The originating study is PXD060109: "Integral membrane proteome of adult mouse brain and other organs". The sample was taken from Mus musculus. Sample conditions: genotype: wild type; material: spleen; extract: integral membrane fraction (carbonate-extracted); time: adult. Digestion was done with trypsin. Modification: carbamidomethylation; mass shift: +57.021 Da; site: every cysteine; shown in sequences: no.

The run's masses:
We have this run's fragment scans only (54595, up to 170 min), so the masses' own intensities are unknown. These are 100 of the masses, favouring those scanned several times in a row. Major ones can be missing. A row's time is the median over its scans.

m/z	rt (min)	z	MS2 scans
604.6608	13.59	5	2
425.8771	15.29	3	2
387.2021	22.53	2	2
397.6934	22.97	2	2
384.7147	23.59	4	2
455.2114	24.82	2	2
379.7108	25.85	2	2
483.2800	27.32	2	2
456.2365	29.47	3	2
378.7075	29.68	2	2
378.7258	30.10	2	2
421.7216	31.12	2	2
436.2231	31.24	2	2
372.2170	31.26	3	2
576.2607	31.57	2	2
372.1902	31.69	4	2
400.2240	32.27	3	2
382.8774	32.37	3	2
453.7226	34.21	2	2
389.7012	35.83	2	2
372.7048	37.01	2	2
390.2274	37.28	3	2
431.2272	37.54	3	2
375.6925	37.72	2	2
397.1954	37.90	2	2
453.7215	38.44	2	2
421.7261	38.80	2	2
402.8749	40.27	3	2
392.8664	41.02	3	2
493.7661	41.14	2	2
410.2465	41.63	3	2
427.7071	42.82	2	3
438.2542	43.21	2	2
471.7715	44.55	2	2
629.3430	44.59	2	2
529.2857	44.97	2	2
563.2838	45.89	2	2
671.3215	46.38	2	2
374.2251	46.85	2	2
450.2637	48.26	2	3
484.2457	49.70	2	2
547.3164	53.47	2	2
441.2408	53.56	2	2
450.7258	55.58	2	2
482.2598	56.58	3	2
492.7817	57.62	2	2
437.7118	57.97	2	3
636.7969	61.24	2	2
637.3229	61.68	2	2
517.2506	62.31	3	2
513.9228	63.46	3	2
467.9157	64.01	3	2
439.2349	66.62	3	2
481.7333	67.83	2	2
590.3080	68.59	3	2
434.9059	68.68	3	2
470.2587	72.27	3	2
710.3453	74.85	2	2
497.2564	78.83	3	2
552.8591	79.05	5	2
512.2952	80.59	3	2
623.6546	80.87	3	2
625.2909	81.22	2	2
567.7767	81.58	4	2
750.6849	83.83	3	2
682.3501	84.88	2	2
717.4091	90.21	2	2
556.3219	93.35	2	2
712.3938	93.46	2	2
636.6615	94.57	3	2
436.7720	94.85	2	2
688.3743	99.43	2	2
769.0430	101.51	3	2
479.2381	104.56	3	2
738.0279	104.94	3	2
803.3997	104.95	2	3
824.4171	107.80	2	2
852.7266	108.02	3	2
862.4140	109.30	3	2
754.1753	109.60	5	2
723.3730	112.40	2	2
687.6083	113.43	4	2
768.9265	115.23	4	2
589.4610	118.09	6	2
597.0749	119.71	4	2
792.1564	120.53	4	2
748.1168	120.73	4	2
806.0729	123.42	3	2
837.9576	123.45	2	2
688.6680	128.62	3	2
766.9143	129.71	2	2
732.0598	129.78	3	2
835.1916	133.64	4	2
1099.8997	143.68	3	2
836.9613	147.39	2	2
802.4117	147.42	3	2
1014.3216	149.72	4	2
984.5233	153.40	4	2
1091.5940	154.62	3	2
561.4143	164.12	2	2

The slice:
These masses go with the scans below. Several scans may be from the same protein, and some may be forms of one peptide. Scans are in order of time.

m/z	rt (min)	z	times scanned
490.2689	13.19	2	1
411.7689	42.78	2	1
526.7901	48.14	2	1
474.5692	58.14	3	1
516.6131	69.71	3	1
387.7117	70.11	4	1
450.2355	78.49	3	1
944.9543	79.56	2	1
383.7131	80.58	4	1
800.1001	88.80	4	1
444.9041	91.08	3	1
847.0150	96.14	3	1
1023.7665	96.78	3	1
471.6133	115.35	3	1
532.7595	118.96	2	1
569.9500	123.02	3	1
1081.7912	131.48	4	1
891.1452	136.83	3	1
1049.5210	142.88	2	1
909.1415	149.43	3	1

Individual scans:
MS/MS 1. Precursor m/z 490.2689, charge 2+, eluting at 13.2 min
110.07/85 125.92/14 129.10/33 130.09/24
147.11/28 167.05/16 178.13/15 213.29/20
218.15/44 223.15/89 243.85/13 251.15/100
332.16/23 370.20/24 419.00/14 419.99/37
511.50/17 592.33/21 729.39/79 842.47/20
Call: HLHTSSVAK
Confidence: confident
Competing matches: none close
Fragment matches:
251.15	b2
223.15	a2
110.07	imm. H
729.39	y7
218.15	y2
129.10	y1-H2O
147.11	y1
130.09	y1-NH3
370.20	b3-H2O
332.16	b6 2+
592.33	y6
842.47	y8

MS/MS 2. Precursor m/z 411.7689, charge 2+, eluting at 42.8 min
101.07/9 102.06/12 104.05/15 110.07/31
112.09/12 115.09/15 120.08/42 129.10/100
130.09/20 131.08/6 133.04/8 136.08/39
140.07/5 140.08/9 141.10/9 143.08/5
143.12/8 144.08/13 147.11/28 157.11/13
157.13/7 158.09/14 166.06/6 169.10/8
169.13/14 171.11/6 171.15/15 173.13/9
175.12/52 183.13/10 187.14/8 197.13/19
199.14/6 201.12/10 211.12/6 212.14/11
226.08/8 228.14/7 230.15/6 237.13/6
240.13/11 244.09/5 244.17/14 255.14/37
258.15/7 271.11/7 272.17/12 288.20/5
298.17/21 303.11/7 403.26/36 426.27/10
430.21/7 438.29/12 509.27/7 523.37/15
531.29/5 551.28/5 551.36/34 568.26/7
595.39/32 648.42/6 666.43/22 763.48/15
Call: RAPLLPR
Confidence: fairly confident
Competing matches: RAPILPR (doubtful)
Fragment matches under the best match:
175.12	y1
255.14	y2-NH3
403.26	prec-NH3 2+
551.36	b5
595.39	y5
666.43	y6
523.37	a5
158.09	y1-NH3
157.11	y1-H2O
272.17	y2
112.09	imm. R-NH3
438.29	b4
228.14	b2
648.42	b6
211.12	b2-NH3

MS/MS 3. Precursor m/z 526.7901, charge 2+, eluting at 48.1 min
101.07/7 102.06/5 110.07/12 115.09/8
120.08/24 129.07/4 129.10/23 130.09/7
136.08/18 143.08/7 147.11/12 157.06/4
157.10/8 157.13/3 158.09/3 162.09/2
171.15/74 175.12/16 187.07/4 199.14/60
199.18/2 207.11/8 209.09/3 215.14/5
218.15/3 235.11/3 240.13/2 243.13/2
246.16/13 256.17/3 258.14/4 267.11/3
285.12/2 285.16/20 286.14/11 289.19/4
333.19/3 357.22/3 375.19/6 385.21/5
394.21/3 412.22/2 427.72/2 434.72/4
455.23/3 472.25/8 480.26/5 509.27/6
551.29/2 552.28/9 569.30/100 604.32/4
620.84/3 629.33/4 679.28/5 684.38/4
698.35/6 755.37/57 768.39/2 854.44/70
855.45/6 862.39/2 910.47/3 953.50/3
Call: VVVGEPPEAR
Confidence: confident
Competing matches: none close
Fragment matches:
569.30	y5
171.15	a2
854.44	y8
199.14	b2
755.37	y7
129.10	int VG-CO
285.16	y5 2+
175.12	y1
246.16	y2
286.14	int VGE
552.28	y5-NH3
472.25	y4
157.10	int VG
698.35	y6
385.21	int VVGE
102.06	imm. E
187.07	int GE
158.09	y1-NH3
455.23	y4-NH3
953.50	y9
256.17	int VVG
427.72	y8 2+
551.29	y5-H2O

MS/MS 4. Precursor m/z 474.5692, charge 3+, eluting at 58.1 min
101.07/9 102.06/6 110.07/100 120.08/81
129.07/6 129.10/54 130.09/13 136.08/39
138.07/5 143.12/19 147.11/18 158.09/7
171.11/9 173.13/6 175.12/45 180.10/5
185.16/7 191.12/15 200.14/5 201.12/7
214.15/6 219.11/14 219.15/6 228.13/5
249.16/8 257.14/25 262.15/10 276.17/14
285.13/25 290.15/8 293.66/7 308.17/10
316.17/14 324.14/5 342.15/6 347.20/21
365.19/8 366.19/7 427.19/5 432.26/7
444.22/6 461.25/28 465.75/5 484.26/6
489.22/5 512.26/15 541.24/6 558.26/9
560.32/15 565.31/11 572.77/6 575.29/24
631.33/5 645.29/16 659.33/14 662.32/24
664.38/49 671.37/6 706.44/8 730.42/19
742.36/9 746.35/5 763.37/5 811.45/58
Call: AVHGFFTSNNATR
Confidence: confident
Competing matches: none close
Fragment matches:
110.07	imm. H
120.08	imm. F
175.12	y1
461.25	y4
575.29	y5
662.32	y6
347.20	y3
143.12	a2
645.29	y6-NH3
512.26	b5
659.33	b6
276.17	y2
308.17	b3
558.26	y5-NH3
171.11	b2
742.36	b7-H2O
365.19	b4
158.09	y1-NH3
444.22	y4-NH3
484.26	a5
342.15	int HGF
489.22	int HGFF
631.33	a6
763.37	y7

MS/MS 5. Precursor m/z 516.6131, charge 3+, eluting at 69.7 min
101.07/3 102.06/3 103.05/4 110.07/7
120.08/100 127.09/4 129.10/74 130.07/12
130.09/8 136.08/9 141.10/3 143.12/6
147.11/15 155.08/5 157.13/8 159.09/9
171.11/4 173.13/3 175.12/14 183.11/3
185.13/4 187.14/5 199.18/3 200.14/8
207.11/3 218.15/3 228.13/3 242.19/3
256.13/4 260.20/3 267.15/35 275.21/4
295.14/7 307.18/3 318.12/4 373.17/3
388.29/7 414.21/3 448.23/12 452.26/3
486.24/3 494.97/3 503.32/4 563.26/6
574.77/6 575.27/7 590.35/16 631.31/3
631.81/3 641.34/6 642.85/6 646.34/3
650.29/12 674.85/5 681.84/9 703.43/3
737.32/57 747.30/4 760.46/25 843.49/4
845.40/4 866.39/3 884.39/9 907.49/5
Call: AKGPTWM[Oxidation]GLSDLKK
Confidence: confident
Competing matches: none close
Fragment matches:
120.08	b3-H2O 2+
129.10	y1-H2O
760.46	y7
590.35	y5
147.11	y1
159.09	imm. W
200.14	b2
130.09	y1-NH3
388.29	y3
642.85	y12-CH4SO 2+
641.34	b6
907.49	y8
674.85	y12 2+
275.21	y2
845.40	b8
503.32	y4
843.49	y8-CH4SO
256.13	int GPT
183.11	b2-NH3
646.34	y11 2+
373.17	int GLSD
703.43	y6
228.13	b5 2+

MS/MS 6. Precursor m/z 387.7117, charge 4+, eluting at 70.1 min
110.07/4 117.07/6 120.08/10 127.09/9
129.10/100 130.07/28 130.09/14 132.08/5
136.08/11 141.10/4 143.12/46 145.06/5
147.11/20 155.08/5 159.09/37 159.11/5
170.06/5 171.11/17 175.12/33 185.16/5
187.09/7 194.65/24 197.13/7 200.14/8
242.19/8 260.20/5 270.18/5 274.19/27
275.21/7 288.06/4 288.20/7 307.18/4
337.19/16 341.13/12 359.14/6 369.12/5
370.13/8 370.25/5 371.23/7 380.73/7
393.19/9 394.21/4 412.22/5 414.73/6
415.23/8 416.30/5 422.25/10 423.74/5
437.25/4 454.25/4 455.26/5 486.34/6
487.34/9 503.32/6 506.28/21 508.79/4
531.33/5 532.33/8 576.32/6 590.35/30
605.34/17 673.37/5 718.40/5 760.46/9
The same neutral mass as scan 5, at another charge and at about the same time. Shared peaks include scan 5's b2, y1, y2, y4, y5 and y7.
Call: AKGPTWM[Oxidation]GLSDLKK
Confidence: confident
Competing matches: none close
Fragment matches:
129.10	y1-H2O
159.09	imm. W
590.35	y5
194.65	y3 2+
147.11	y1
337.19	b4-NH3
130.09	y1-NH3
422.25	y8-CH4SO 2+
120.08	b3-H2O 2+
760.46	y7
200.14	b2
380.73	y7 2+
275.21	y2
503.32	y4
455.26	b5
454.25	y8 2+
437.25	b5-H2O

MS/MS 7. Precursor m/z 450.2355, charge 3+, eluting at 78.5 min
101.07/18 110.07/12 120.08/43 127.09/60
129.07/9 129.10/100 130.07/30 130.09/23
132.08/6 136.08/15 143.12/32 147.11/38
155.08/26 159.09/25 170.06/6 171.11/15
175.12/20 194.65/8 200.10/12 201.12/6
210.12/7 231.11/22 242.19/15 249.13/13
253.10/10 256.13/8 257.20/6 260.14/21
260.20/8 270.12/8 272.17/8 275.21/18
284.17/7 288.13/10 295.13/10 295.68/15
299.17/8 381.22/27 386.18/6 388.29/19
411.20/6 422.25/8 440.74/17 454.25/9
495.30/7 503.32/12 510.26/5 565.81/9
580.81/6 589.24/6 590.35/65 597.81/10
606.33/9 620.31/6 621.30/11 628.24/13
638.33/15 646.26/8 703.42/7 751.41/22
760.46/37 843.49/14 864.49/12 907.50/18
Compared with scan 5, the neutral mass is about 199.13 Da lighter. The peaks in common include that scan's y1, y2, y3, y4, y5, y7 and y8. Shifted by that mass: scan 5's b8 to 646.26 (b6 here).
Call: GPTWM[Oxidation]GLSDLKK
Confidence: confident
Competing matches: none close
Fragment matches:
129.10	y1-H2O
590.35	y5
127.09	a2
147.11	y1
760.46	y7
155.08	b2
159.09	imm. W
130.09	y1-NH3
388.29	y3
275.21	y2
907.50	y8
295.68	y5 2+
503.32	y4
597.81	y10 2+
565.81	y10-CH4SO 2+
454.25	y8 2+
646.26	b6
422.25	y8-CH4SO 2+
194.65	y3 2+
256.13	b3
257.20	y2-H2O
589.24	b5
Probable second peptide in the scan: VAQWLIQEPHK/3 at m/z 450.25, with b2 171.11, y2 284.17, b3 299.17, y3 381.22, y4 510.26, y6 751.41, y7 864.49

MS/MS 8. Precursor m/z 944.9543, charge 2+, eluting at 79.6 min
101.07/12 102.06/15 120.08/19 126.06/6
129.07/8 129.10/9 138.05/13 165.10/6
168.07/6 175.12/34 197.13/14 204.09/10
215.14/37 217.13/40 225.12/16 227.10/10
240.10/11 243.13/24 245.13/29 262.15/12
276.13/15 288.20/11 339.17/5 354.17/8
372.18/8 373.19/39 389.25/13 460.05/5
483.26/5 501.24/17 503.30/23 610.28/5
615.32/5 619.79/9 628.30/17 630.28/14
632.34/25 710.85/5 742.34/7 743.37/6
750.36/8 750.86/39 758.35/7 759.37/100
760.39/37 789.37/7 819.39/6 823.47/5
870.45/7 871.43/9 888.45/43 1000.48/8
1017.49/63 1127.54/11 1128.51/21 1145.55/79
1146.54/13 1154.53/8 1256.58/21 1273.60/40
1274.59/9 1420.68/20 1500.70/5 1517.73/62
Call: ELEPFQQEQQENTIR
Confidence: confident
Competing matches: none close
Fragment matches:
759.37	y12 2+
1145.55	y9
1017.49	y8
1517.73	y12
888.45	y7
1273.60	y10
217.13	int PF-CO
373.19	int PFQ
750.86	y12-NH3 2+
760.39	y6
215.14	a2
175.12	y1
245.13	int PF
632.34	y5
243.13	b2
503.30	y4
1256.58	y10-NH3
1420.68	y11
120.08	imm. F
501.24	int PFQQ
628.30	y10-H2O 2+
225.12	b2-H2O
276.13	int FQ
102.06	a1
630.28	int PFQQE
389.25	y3
101.07	imm. Q
288.20	y2
1127.54	y9-H2O
227.10	int EP
871.43	y7-NH3
1000.48	y8-NH3
354.17	b3-H2O
750.36	y12-H2O 2+
372.18	b3
870.45	y7-H2O
743.37	y6-NH3
1500.70	y12-NH3
710.85	y11 2+

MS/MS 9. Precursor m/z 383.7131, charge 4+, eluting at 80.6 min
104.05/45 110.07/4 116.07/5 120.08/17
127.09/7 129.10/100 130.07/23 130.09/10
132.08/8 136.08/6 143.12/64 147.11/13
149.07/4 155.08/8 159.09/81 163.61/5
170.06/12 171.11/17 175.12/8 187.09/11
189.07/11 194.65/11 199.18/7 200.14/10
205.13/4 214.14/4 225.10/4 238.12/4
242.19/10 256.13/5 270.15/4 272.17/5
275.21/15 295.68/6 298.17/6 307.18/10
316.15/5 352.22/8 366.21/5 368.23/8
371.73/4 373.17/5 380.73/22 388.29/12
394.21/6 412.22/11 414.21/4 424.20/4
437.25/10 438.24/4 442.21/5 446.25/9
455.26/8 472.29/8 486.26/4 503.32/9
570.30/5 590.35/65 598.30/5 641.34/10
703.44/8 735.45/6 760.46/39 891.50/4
Relative to scan 5, the neutral mass is about 15.99 Da lighter. The peaks in common include scan 5's b6, y1, y2, y3, y4, y5, y6 and y7. Moved by the same mass: that scan's y8 to 891.50.
Call: AKGPTWMGLSDLKK
Confidence: confident
Competing matches: none close
Fragment matches:
129.10	y1-H2O
159.09	imm. W
590.35	y5
143.12	int GL-CO
104.05	imm. M
760.46	y7
380.73	y7 2+
120.08	b3-H2O 2+
171.11	int GL
275.21	y2
147.11	y1
388.29	y3
194.65	y3 2+
189.07	int MG
641.34	b6
242.19	int LK
200.14	b2
130.09	y1-NH3
437.25	b5-H2O
446.25	y8 2+
503.32	y4
455.26	b5
352.22	y6 2+
703.44	y6
155.08	int GP
127.09	int GP-CO
295.68	y5 2+
316.15	int LSD
373.17	int GLSD
256.13	int GPT
442.21	int GPTW
238.12	int GPT-H2O
891.50	y8
371.73	y7-H2O 2+

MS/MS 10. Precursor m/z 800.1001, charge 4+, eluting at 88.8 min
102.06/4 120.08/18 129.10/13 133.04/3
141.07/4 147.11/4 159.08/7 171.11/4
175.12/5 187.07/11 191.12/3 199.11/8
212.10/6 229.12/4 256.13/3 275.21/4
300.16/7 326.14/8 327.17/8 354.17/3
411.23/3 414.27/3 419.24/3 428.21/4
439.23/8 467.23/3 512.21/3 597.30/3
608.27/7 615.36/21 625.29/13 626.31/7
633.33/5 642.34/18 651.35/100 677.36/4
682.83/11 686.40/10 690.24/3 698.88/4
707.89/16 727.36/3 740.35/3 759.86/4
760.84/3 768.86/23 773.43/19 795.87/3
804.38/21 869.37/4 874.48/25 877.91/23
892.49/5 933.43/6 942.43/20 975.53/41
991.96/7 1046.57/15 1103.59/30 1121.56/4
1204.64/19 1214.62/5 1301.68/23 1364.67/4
Call: GEPNNIGEEDCVEFAGDGWNDSKCELKK
Confidence: confident
Competing matches: none close
Fragment matches:
874.48	y7-H2O
768.86	y13 2+
877.91	y15 2+
804.38	y14 2+
942.43	y16 2+
120.08	imm. F
129.10	y1-H2O
625.29	b6
187.07	b2
682.83	y11 2+
439.23	int PNNI
326.14	int PNN
608.27	b6-NH3
300.16	int IGE
159.08	a2
991.96	y17 2+
933.43	y16-H2O 2+
892.49	y7
102.06	imm. E
1121.56	y9
1364.67	y11
275.21	y2
677.36	y5
147.11	y1
256.13	a3
133.04	imm. C(cam)
795.87	y14-NH3 2+
512.21	b5
597.30	a6
740.35	y12 2+

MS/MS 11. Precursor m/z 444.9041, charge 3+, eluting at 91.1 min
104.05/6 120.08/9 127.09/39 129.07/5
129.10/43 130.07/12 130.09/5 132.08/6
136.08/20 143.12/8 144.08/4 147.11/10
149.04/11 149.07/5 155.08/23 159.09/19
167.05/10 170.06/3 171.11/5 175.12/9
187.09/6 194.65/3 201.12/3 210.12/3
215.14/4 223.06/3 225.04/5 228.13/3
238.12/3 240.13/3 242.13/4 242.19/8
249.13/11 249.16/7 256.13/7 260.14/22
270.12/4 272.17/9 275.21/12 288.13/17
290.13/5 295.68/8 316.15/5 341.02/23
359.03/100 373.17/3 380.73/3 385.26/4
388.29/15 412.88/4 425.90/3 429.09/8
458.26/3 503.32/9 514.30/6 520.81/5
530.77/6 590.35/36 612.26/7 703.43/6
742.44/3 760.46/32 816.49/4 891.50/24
Compared with scan 7, this peptide measures about 15.99 Da lighter. Shared peaks include scan 7's y1, y2, y3, y3 2+, y4, y5, y5 2+ and y7. Moved by the same mass: scan 7's y8 to 891.50.
Call: GPTWMGLSDLKK
Confidence: confident
Competing matches: none close
Fragment matches:
129.10	y1-H2O
127.09	a2
590.35	y5
760.46	y7
891.50	y8
155.08	b2
159.09	imm. W
388.29	y3
275.21	y2
147.11	y1
503.32	y4
295.68	y5 2+
612.26	b6-H2O
256.13	b3
530.77	y9-NH3 2+
104.05	imm. M
703.43	y6
130.09	y1-NH3
316.15	int LSD
228.13	a3
238.12	b3-H2O
425.90	y11 3+
742.44	y7-H2O
194.65	y3 2+
380.73	y7 2+
373.17	int GLSD

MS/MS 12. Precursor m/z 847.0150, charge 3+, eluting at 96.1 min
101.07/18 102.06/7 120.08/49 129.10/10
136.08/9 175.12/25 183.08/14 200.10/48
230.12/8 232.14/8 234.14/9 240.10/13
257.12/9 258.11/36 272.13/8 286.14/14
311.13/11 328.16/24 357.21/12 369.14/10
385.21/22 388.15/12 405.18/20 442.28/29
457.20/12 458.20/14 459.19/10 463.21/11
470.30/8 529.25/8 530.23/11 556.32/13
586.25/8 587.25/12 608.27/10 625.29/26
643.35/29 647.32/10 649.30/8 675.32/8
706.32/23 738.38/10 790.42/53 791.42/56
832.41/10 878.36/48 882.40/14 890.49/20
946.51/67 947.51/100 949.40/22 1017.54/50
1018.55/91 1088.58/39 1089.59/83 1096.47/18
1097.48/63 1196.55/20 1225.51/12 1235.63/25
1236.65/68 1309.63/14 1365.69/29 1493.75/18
Relative to scan 10, the neutral mass is about 658.35 Da lighter. Recurring here: scan 10's b6. Moved by the same mass: scan 10's y7 to 234.14 (y2 here), y9 to 463.21 (y4 here), y11 to 706.32 (y6 here).
Call: GEPNNIGEEDCVEFAGDGWNDSK
Confidence: fairly confident
Competing matches: none close
Fragment matches:
120.08	imm. F
878.36	y8
625.29	b6
706.32	y6
949.40	y9
1096.47	y10
1225.51	y11
463.21	y4
608.27	b6-NH3
129.10	y1-H2O
234.14	y2
649.30	y5
102.06	imm. E

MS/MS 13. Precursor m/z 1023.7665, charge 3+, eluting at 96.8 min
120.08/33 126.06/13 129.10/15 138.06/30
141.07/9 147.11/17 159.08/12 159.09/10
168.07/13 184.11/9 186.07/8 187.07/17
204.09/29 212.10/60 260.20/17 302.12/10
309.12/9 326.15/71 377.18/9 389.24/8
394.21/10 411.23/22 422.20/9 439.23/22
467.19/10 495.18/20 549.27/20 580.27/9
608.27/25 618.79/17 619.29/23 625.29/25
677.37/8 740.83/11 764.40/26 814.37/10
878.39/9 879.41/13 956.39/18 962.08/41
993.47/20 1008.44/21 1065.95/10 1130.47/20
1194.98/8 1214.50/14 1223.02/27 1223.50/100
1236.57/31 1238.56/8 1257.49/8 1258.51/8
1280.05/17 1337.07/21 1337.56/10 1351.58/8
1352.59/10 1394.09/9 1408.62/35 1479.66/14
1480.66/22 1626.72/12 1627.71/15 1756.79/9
Relative to scan 10, this peptide measures about 128.09 Da lighter. The peaks in common include scan 10's b2, b6 and y1. Moved by the same mass, divided by the ion's charge: scan 10's y5 to 549.27 (y4 here), y7 to 764.40 (y6 here), y9 to 993.47 (y8 here), y11 to 1236.57 (y10 here), y11 2+ to 618.79 (y10 2+ here).
Call: GEPNNIGEEDCVEFAGDGWNDSKCELK
Confidence: confident
Competing matches: none close
Fragment matches:
326.15	int PNN
1408.62	y12
120.08	imm. F
1236.57	y10
1223.02	y21 2+
764.40	y6
608.27	b6-NH3
625.29	b6
619.29	y10 2+ isotope
439.23	int PNNI
1480.66	y13 isotope
549.27	y4
495.18	b5-NH3
993.47	y8
260.20	y2
618.79	y10 2+
147.11	y1
187.07	b2
1627.71	y14 isotope
129.10	y1-H2O
1479.66	y13
1214.50	y21-NH3 2+
159.08	a2
1626.72	y14
1352.59	y11 isotope
159.09	imm. W
878.39	y15 2+
389.24	y3
677.37	y5
1351.58	y11

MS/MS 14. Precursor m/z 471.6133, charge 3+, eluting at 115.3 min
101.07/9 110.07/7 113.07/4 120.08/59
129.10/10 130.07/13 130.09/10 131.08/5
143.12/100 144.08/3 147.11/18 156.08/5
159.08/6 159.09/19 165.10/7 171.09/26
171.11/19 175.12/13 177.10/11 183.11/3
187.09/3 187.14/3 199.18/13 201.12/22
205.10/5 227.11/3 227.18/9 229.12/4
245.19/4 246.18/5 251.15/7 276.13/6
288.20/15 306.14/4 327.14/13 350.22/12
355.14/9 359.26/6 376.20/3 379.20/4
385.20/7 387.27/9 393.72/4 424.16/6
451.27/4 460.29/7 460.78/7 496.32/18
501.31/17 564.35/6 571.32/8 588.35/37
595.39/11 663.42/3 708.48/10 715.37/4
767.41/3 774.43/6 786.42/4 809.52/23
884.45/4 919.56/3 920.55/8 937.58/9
Call: GITGFQTLVHLVK
Confidence: confident
Competing matches: none close
Fragment matches:
143.12	a2
120.08	imm. F
809.52	y7
171.11	b2
496.32	y4
147.11	y1
350.22	int LVH
595.39	y5
177.10	int GF-CO
130.09	y1-NH3
708.48	y6
129.10	y1-H2O
101.07	imm. Q
937.58	y8
920.55	y8-NH3
110.07	imm. H
460.29	y8-H2O 2+
251.15	int HL
460.78	y8-NH3 2+
359.26	y3
276.13	int FQ
159.08	int TG
246.18	y2
205.10	int GF
131.08	int TG-CO
306.14	int TGF
919.56	y8-H2O

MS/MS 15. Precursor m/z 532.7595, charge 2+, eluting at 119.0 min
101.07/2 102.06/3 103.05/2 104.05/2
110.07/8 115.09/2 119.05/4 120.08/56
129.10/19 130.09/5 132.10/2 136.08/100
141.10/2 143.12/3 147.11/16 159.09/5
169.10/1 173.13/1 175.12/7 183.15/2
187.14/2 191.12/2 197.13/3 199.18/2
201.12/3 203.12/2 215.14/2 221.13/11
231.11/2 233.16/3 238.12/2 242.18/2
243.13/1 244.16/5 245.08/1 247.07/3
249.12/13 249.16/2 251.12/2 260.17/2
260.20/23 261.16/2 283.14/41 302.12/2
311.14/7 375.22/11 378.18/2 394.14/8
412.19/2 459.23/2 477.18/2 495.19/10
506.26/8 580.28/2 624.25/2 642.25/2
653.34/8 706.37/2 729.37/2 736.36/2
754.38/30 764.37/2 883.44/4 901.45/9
Call: YFTFMDLK
Confidence: confident
Competing matches: none close
Fragment matches:
136.08	imm. Y
120.08	imm. F
283.14	a2
754.38	y6
260.20	y2
129.10	y1-H2O
147.11	y1
249.12	int FT
375.22	y3
221.13	int FT-CO
495.19	int TFMD
901.45	y7
653.34	y5
506.26	y4
394.14	int FMD
311.14	b2
130.09	y1-NH3
883.44	y7-H2O
247.07	int MD
736.36	y6-H2O
242.18	y2-H2O
412.19	b3
104.05	imm. M
231.11	int FT-H2O

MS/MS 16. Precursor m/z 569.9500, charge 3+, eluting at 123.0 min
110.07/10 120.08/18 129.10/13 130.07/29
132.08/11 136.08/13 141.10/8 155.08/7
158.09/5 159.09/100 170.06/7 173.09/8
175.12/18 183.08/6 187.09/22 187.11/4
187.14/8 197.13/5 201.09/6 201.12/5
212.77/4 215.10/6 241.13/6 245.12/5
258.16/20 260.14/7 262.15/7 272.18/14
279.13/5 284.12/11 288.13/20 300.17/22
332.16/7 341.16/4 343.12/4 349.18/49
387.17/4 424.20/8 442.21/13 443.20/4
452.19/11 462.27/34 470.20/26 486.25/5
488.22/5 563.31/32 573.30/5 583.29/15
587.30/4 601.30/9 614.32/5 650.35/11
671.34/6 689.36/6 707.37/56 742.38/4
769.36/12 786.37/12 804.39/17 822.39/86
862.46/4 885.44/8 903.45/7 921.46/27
Call: EATWLWVDGSTLSSR
Confidence: confident
Competing matches: none close
Fragment matches:
159.09	imm. W
822.39	y8
707.37	y7
349.18	y3
462.27	y4
563.31	y5
921.46	y9
470.20	b4-H2O
300.17	int WL
288.13	int TW
175.12	y1
804.39	y8-H2O
583.29	b5-H2O
272.18	int WL-CO
769.36	b6-H2O
650.35	y6
284.12	b3-H2O
601.30	b5
173.09	a2
903.45	y9-H2O
332.16	y3-NH3
262.15	y2
260.14	int TW-CO
201.09	b2
215.10	int VD
183.08	b2-H2O
689.36	y7-H2O
201.12	int LS
245.12	y2-NH3
486.25	int WLW
158.09	y1-NH3
488.22	b4
573.30	a5
587.30	int TWLW
187.11	int VD-CO

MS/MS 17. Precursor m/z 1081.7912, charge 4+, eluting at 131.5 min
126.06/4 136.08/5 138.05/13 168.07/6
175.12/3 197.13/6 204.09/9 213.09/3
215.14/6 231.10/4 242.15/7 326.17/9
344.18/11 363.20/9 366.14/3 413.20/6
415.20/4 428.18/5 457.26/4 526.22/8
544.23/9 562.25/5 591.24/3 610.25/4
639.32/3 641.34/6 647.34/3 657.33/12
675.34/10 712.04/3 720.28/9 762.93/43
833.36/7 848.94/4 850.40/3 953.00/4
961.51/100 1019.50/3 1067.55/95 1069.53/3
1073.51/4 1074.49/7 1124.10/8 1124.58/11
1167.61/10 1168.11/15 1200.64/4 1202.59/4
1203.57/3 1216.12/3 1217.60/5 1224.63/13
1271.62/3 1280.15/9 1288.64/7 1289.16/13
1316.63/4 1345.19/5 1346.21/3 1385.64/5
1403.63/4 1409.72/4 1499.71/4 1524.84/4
Call: ITELSMPSDQYELQLQNSIPDPQGDPARPVAILTQDTSR
Confidence: fairly confident
Competing matches: none close
Fragment matches:
961.51	y18 2+
1067.55	y20 2+
762.93	y14 2+
1168.11	y22 2+ isotope
1224.63	y23 2+
657.33	b6-H2O
344.18	b3
675.34	b6
1167.61	y22 2+
326.17	b3-H2O
1280.15	y24-NH3 2+
363.20	y3
1124.10	y21 2+
1288.64	y24 2+
242.15	int LQ
641.34	y18 3+
413.20	int SIPD
197.13	b2-H2O
215.14	b2
428.18	int PSDQ
1345.19	y25 2+
136.08	imm. Y
610.25	int PDPQGD
1200.64	y11
848.94	y16 2+
1524.84	y14
457.26	b4
953.00	y18-NH3 2+
231.10	int TE
175.12	y1
1216.12	y23-NH3 2+
647.34	a6
591.24	int PSDQY
712.04	y20 3+
213.09	int PD

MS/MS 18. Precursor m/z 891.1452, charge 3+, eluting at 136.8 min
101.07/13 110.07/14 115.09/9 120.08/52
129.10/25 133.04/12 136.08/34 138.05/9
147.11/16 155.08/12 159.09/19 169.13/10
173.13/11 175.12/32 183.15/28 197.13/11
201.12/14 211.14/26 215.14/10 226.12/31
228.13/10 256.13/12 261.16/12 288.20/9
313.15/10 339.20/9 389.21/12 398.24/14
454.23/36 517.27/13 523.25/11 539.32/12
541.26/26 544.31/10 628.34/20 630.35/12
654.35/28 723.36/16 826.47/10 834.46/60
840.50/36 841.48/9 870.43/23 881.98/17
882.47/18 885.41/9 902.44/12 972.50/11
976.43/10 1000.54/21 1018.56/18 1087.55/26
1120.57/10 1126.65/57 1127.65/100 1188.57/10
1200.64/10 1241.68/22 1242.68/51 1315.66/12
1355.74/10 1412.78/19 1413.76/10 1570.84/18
Call: LTLM[Oxidation]PVYALPQLDLSCPLLQQNK
Confidence: confident
Competing matches: none close
Fragment matches:
834.46	b7
840.50	y7
454.23	int PQLD
136.08	imm. Y
654.35	int PQLDLS
1087.55	y9
129.10	y1-H2O
1000.54	y8
1018.56	b9
147.11	y1
101.07	imm. Q
517.27	y4
630.35	y5
1315.66	y11
261.16	y2
389.21	y3
133.04	imm. C(cam)
197.13	b2-H2O
215.14	b2
1200.64	y10
544.31	int PVYAL
841.48	b8-CH4SO
339.20	int LPQ

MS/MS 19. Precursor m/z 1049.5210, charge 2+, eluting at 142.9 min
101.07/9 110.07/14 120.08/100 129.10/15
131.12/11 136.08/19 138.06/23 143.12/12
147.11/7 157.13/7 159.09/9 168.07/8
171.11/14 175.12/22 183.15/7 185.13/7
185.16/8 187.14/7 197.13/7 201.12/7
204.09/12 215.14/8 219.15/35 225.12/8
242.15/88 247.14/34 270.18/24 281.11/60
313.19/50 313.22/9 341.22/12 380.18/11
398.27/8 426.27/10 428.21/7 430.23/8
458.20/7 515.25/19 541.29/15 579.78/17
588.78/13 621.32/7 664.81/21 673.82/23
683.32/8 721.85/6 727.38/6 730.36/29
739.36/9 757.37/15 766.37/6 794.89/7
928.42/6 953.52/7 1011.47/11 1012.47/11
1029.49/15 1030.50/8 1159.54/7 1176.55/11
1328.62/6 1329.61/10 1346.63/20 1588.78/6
Call: IQALDSEGNTFSTLAGLVFD
Confidence: confident
Competing matches: none close
Fragment matches:
120.08	imm. F
242.15	b2
281.11	y2
313.19	b3
219.15	int VF-CO
247.14	int VF
270.18	int GLV
1346.63	b13-H2O
1029.49	b10
541.29	b5
757.37	b7
171.11	int GL
143.12	int GL-CO
341.22	int AGLV
380.18	y3
1012.47	b10-NH3
1176.55	b11
1011.47	b10-H2O
426.27	b4
739.36	b7-H2O
101.07	imm. Q
215.14	int TL
225.12	b2-NH3
185.13	int AL
197.13	int TL-H2O
187.14	int TL-CO
1159.54	b11-NH3
621.32	y6
157.13	int AL-CO
928.42	b9

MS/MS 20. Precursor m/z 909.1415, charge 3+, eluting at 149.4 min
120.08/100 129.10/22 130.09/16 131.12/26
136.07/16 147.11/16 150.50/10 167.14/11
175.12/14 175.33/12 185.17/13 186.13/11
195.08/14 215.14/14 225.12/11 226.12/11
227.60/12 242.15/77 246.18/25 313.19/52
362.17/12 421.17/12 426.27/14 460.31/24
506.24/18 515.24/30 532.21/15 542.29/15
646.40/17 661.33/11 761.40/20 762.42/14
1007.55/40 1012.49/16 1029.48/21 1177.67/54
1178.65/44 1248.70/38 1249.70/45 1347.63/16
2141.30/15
Relative to scan 19, the neutral mass is about 627.38 Da heavier. The peaks in common include that scan's b2, b3, b4 and b10. Moved by the same mass: that scan's y3 to 1007.55 (y8 here), y6 to 1248.70 (y11 here).
Call: IQALDSEGNTFSTLAGLVFDWTIVK
Confidence: confident
Competing matches: none close
Fragment matches:
120.08	imm. F
242.15	b2
1177.67	y10
313.19	b3
1249.70	y11 isotope
1007.55	y8
1248.70	y11
246.18	y2
460.31	y4
129.10	y1-H2O
1029.48	b10
646.40	y5
130.09	y1-NH3
147.11	y1
215.14	int TL
426.27	b4
362.17	int VFD
225.12	b2-NH3

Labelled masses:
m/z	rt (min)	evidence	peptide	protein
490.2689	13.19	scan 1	HLHTSSVAK	Tnfrsf14
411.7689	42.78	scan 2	RAPLLPR	Arl6ip6 (or a close relative)
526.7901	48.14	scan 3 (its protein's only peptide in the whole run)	VVVGEPPEAR	Slc45a3 (rests on one peptide)
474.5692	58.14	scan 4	AVHGFFTSNNATR	Psmd3
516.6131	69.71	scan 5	AKGPTWM[Oxidation]GLSDLKK	Cd209b
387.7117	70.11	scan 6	AKGPTWM[Oxidation]GLSDLKK	Cd209b
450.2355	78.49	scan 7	GPTWM[Oxidation]GLSDLKK	Cd209b
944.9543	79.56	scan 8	ELEPFQQEQQENTIR	Tnfrsf14
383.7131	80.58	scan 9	AKGPTWMGLSDLKK	Cd209b
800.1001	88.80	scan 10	GEPNNIGEEDCVEFAGDGWNDSKCELKK	Cd209b
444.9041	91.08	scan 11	GPTWMGLSDLKK	Cd209b
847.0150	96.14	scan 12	GEPNNIGEEDCVEFAGDGWNDSK	Cd209b
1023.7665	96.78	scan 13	GEPNNIGEEDCVEFAGDGWNDSKCELK	Cd209b
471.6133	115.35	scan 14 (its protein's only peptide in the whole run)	GITGFQTLVHLVK	Slc36a2 (rests on one peptide)
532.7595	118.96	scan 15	YFTFMDLK	Nup210
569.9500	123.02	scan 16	EATWLWVDGSTLSSR	Cd209b
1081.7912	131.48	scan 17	ITELSMPSDQYELQLQNSIPDPQGDPARPVAILTQDTSR	Nup210
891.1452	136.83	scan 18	LTLM[Oxidation]PVYALPQLDLSCPLLQQNK	Nup210
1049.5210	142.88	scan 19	IQALDSEGNTFSTLAGLVFD	Nup210
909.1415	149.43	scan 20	IQALDSEGNTFSTLAGLVFDWTIVK	Nup210

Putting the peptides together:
- Scans 1 and 8: 2 peptides of Herpes virus entry mediator (Tnfrsf14, Q71F55). These scans cover residues 235-258 of its 276 residues.
- Scans 5, 6, 7, 9, 10, 11, 12, 13 and 16: 6 peptides of CD209 antigen-like protein B (Cd209b, Q8CJ91). These scans cover residues 248-276 and 284-311 of its 325 residues.
- Scans 15, 17, 18, 19 and 20: 5 peptides of Nuclear pore membrane glycoprotein 210 (Nup210, Q9QY81). These scans cover residues 139-163, 271-309, 752-774 and 1013-1020 of its 1886 residues.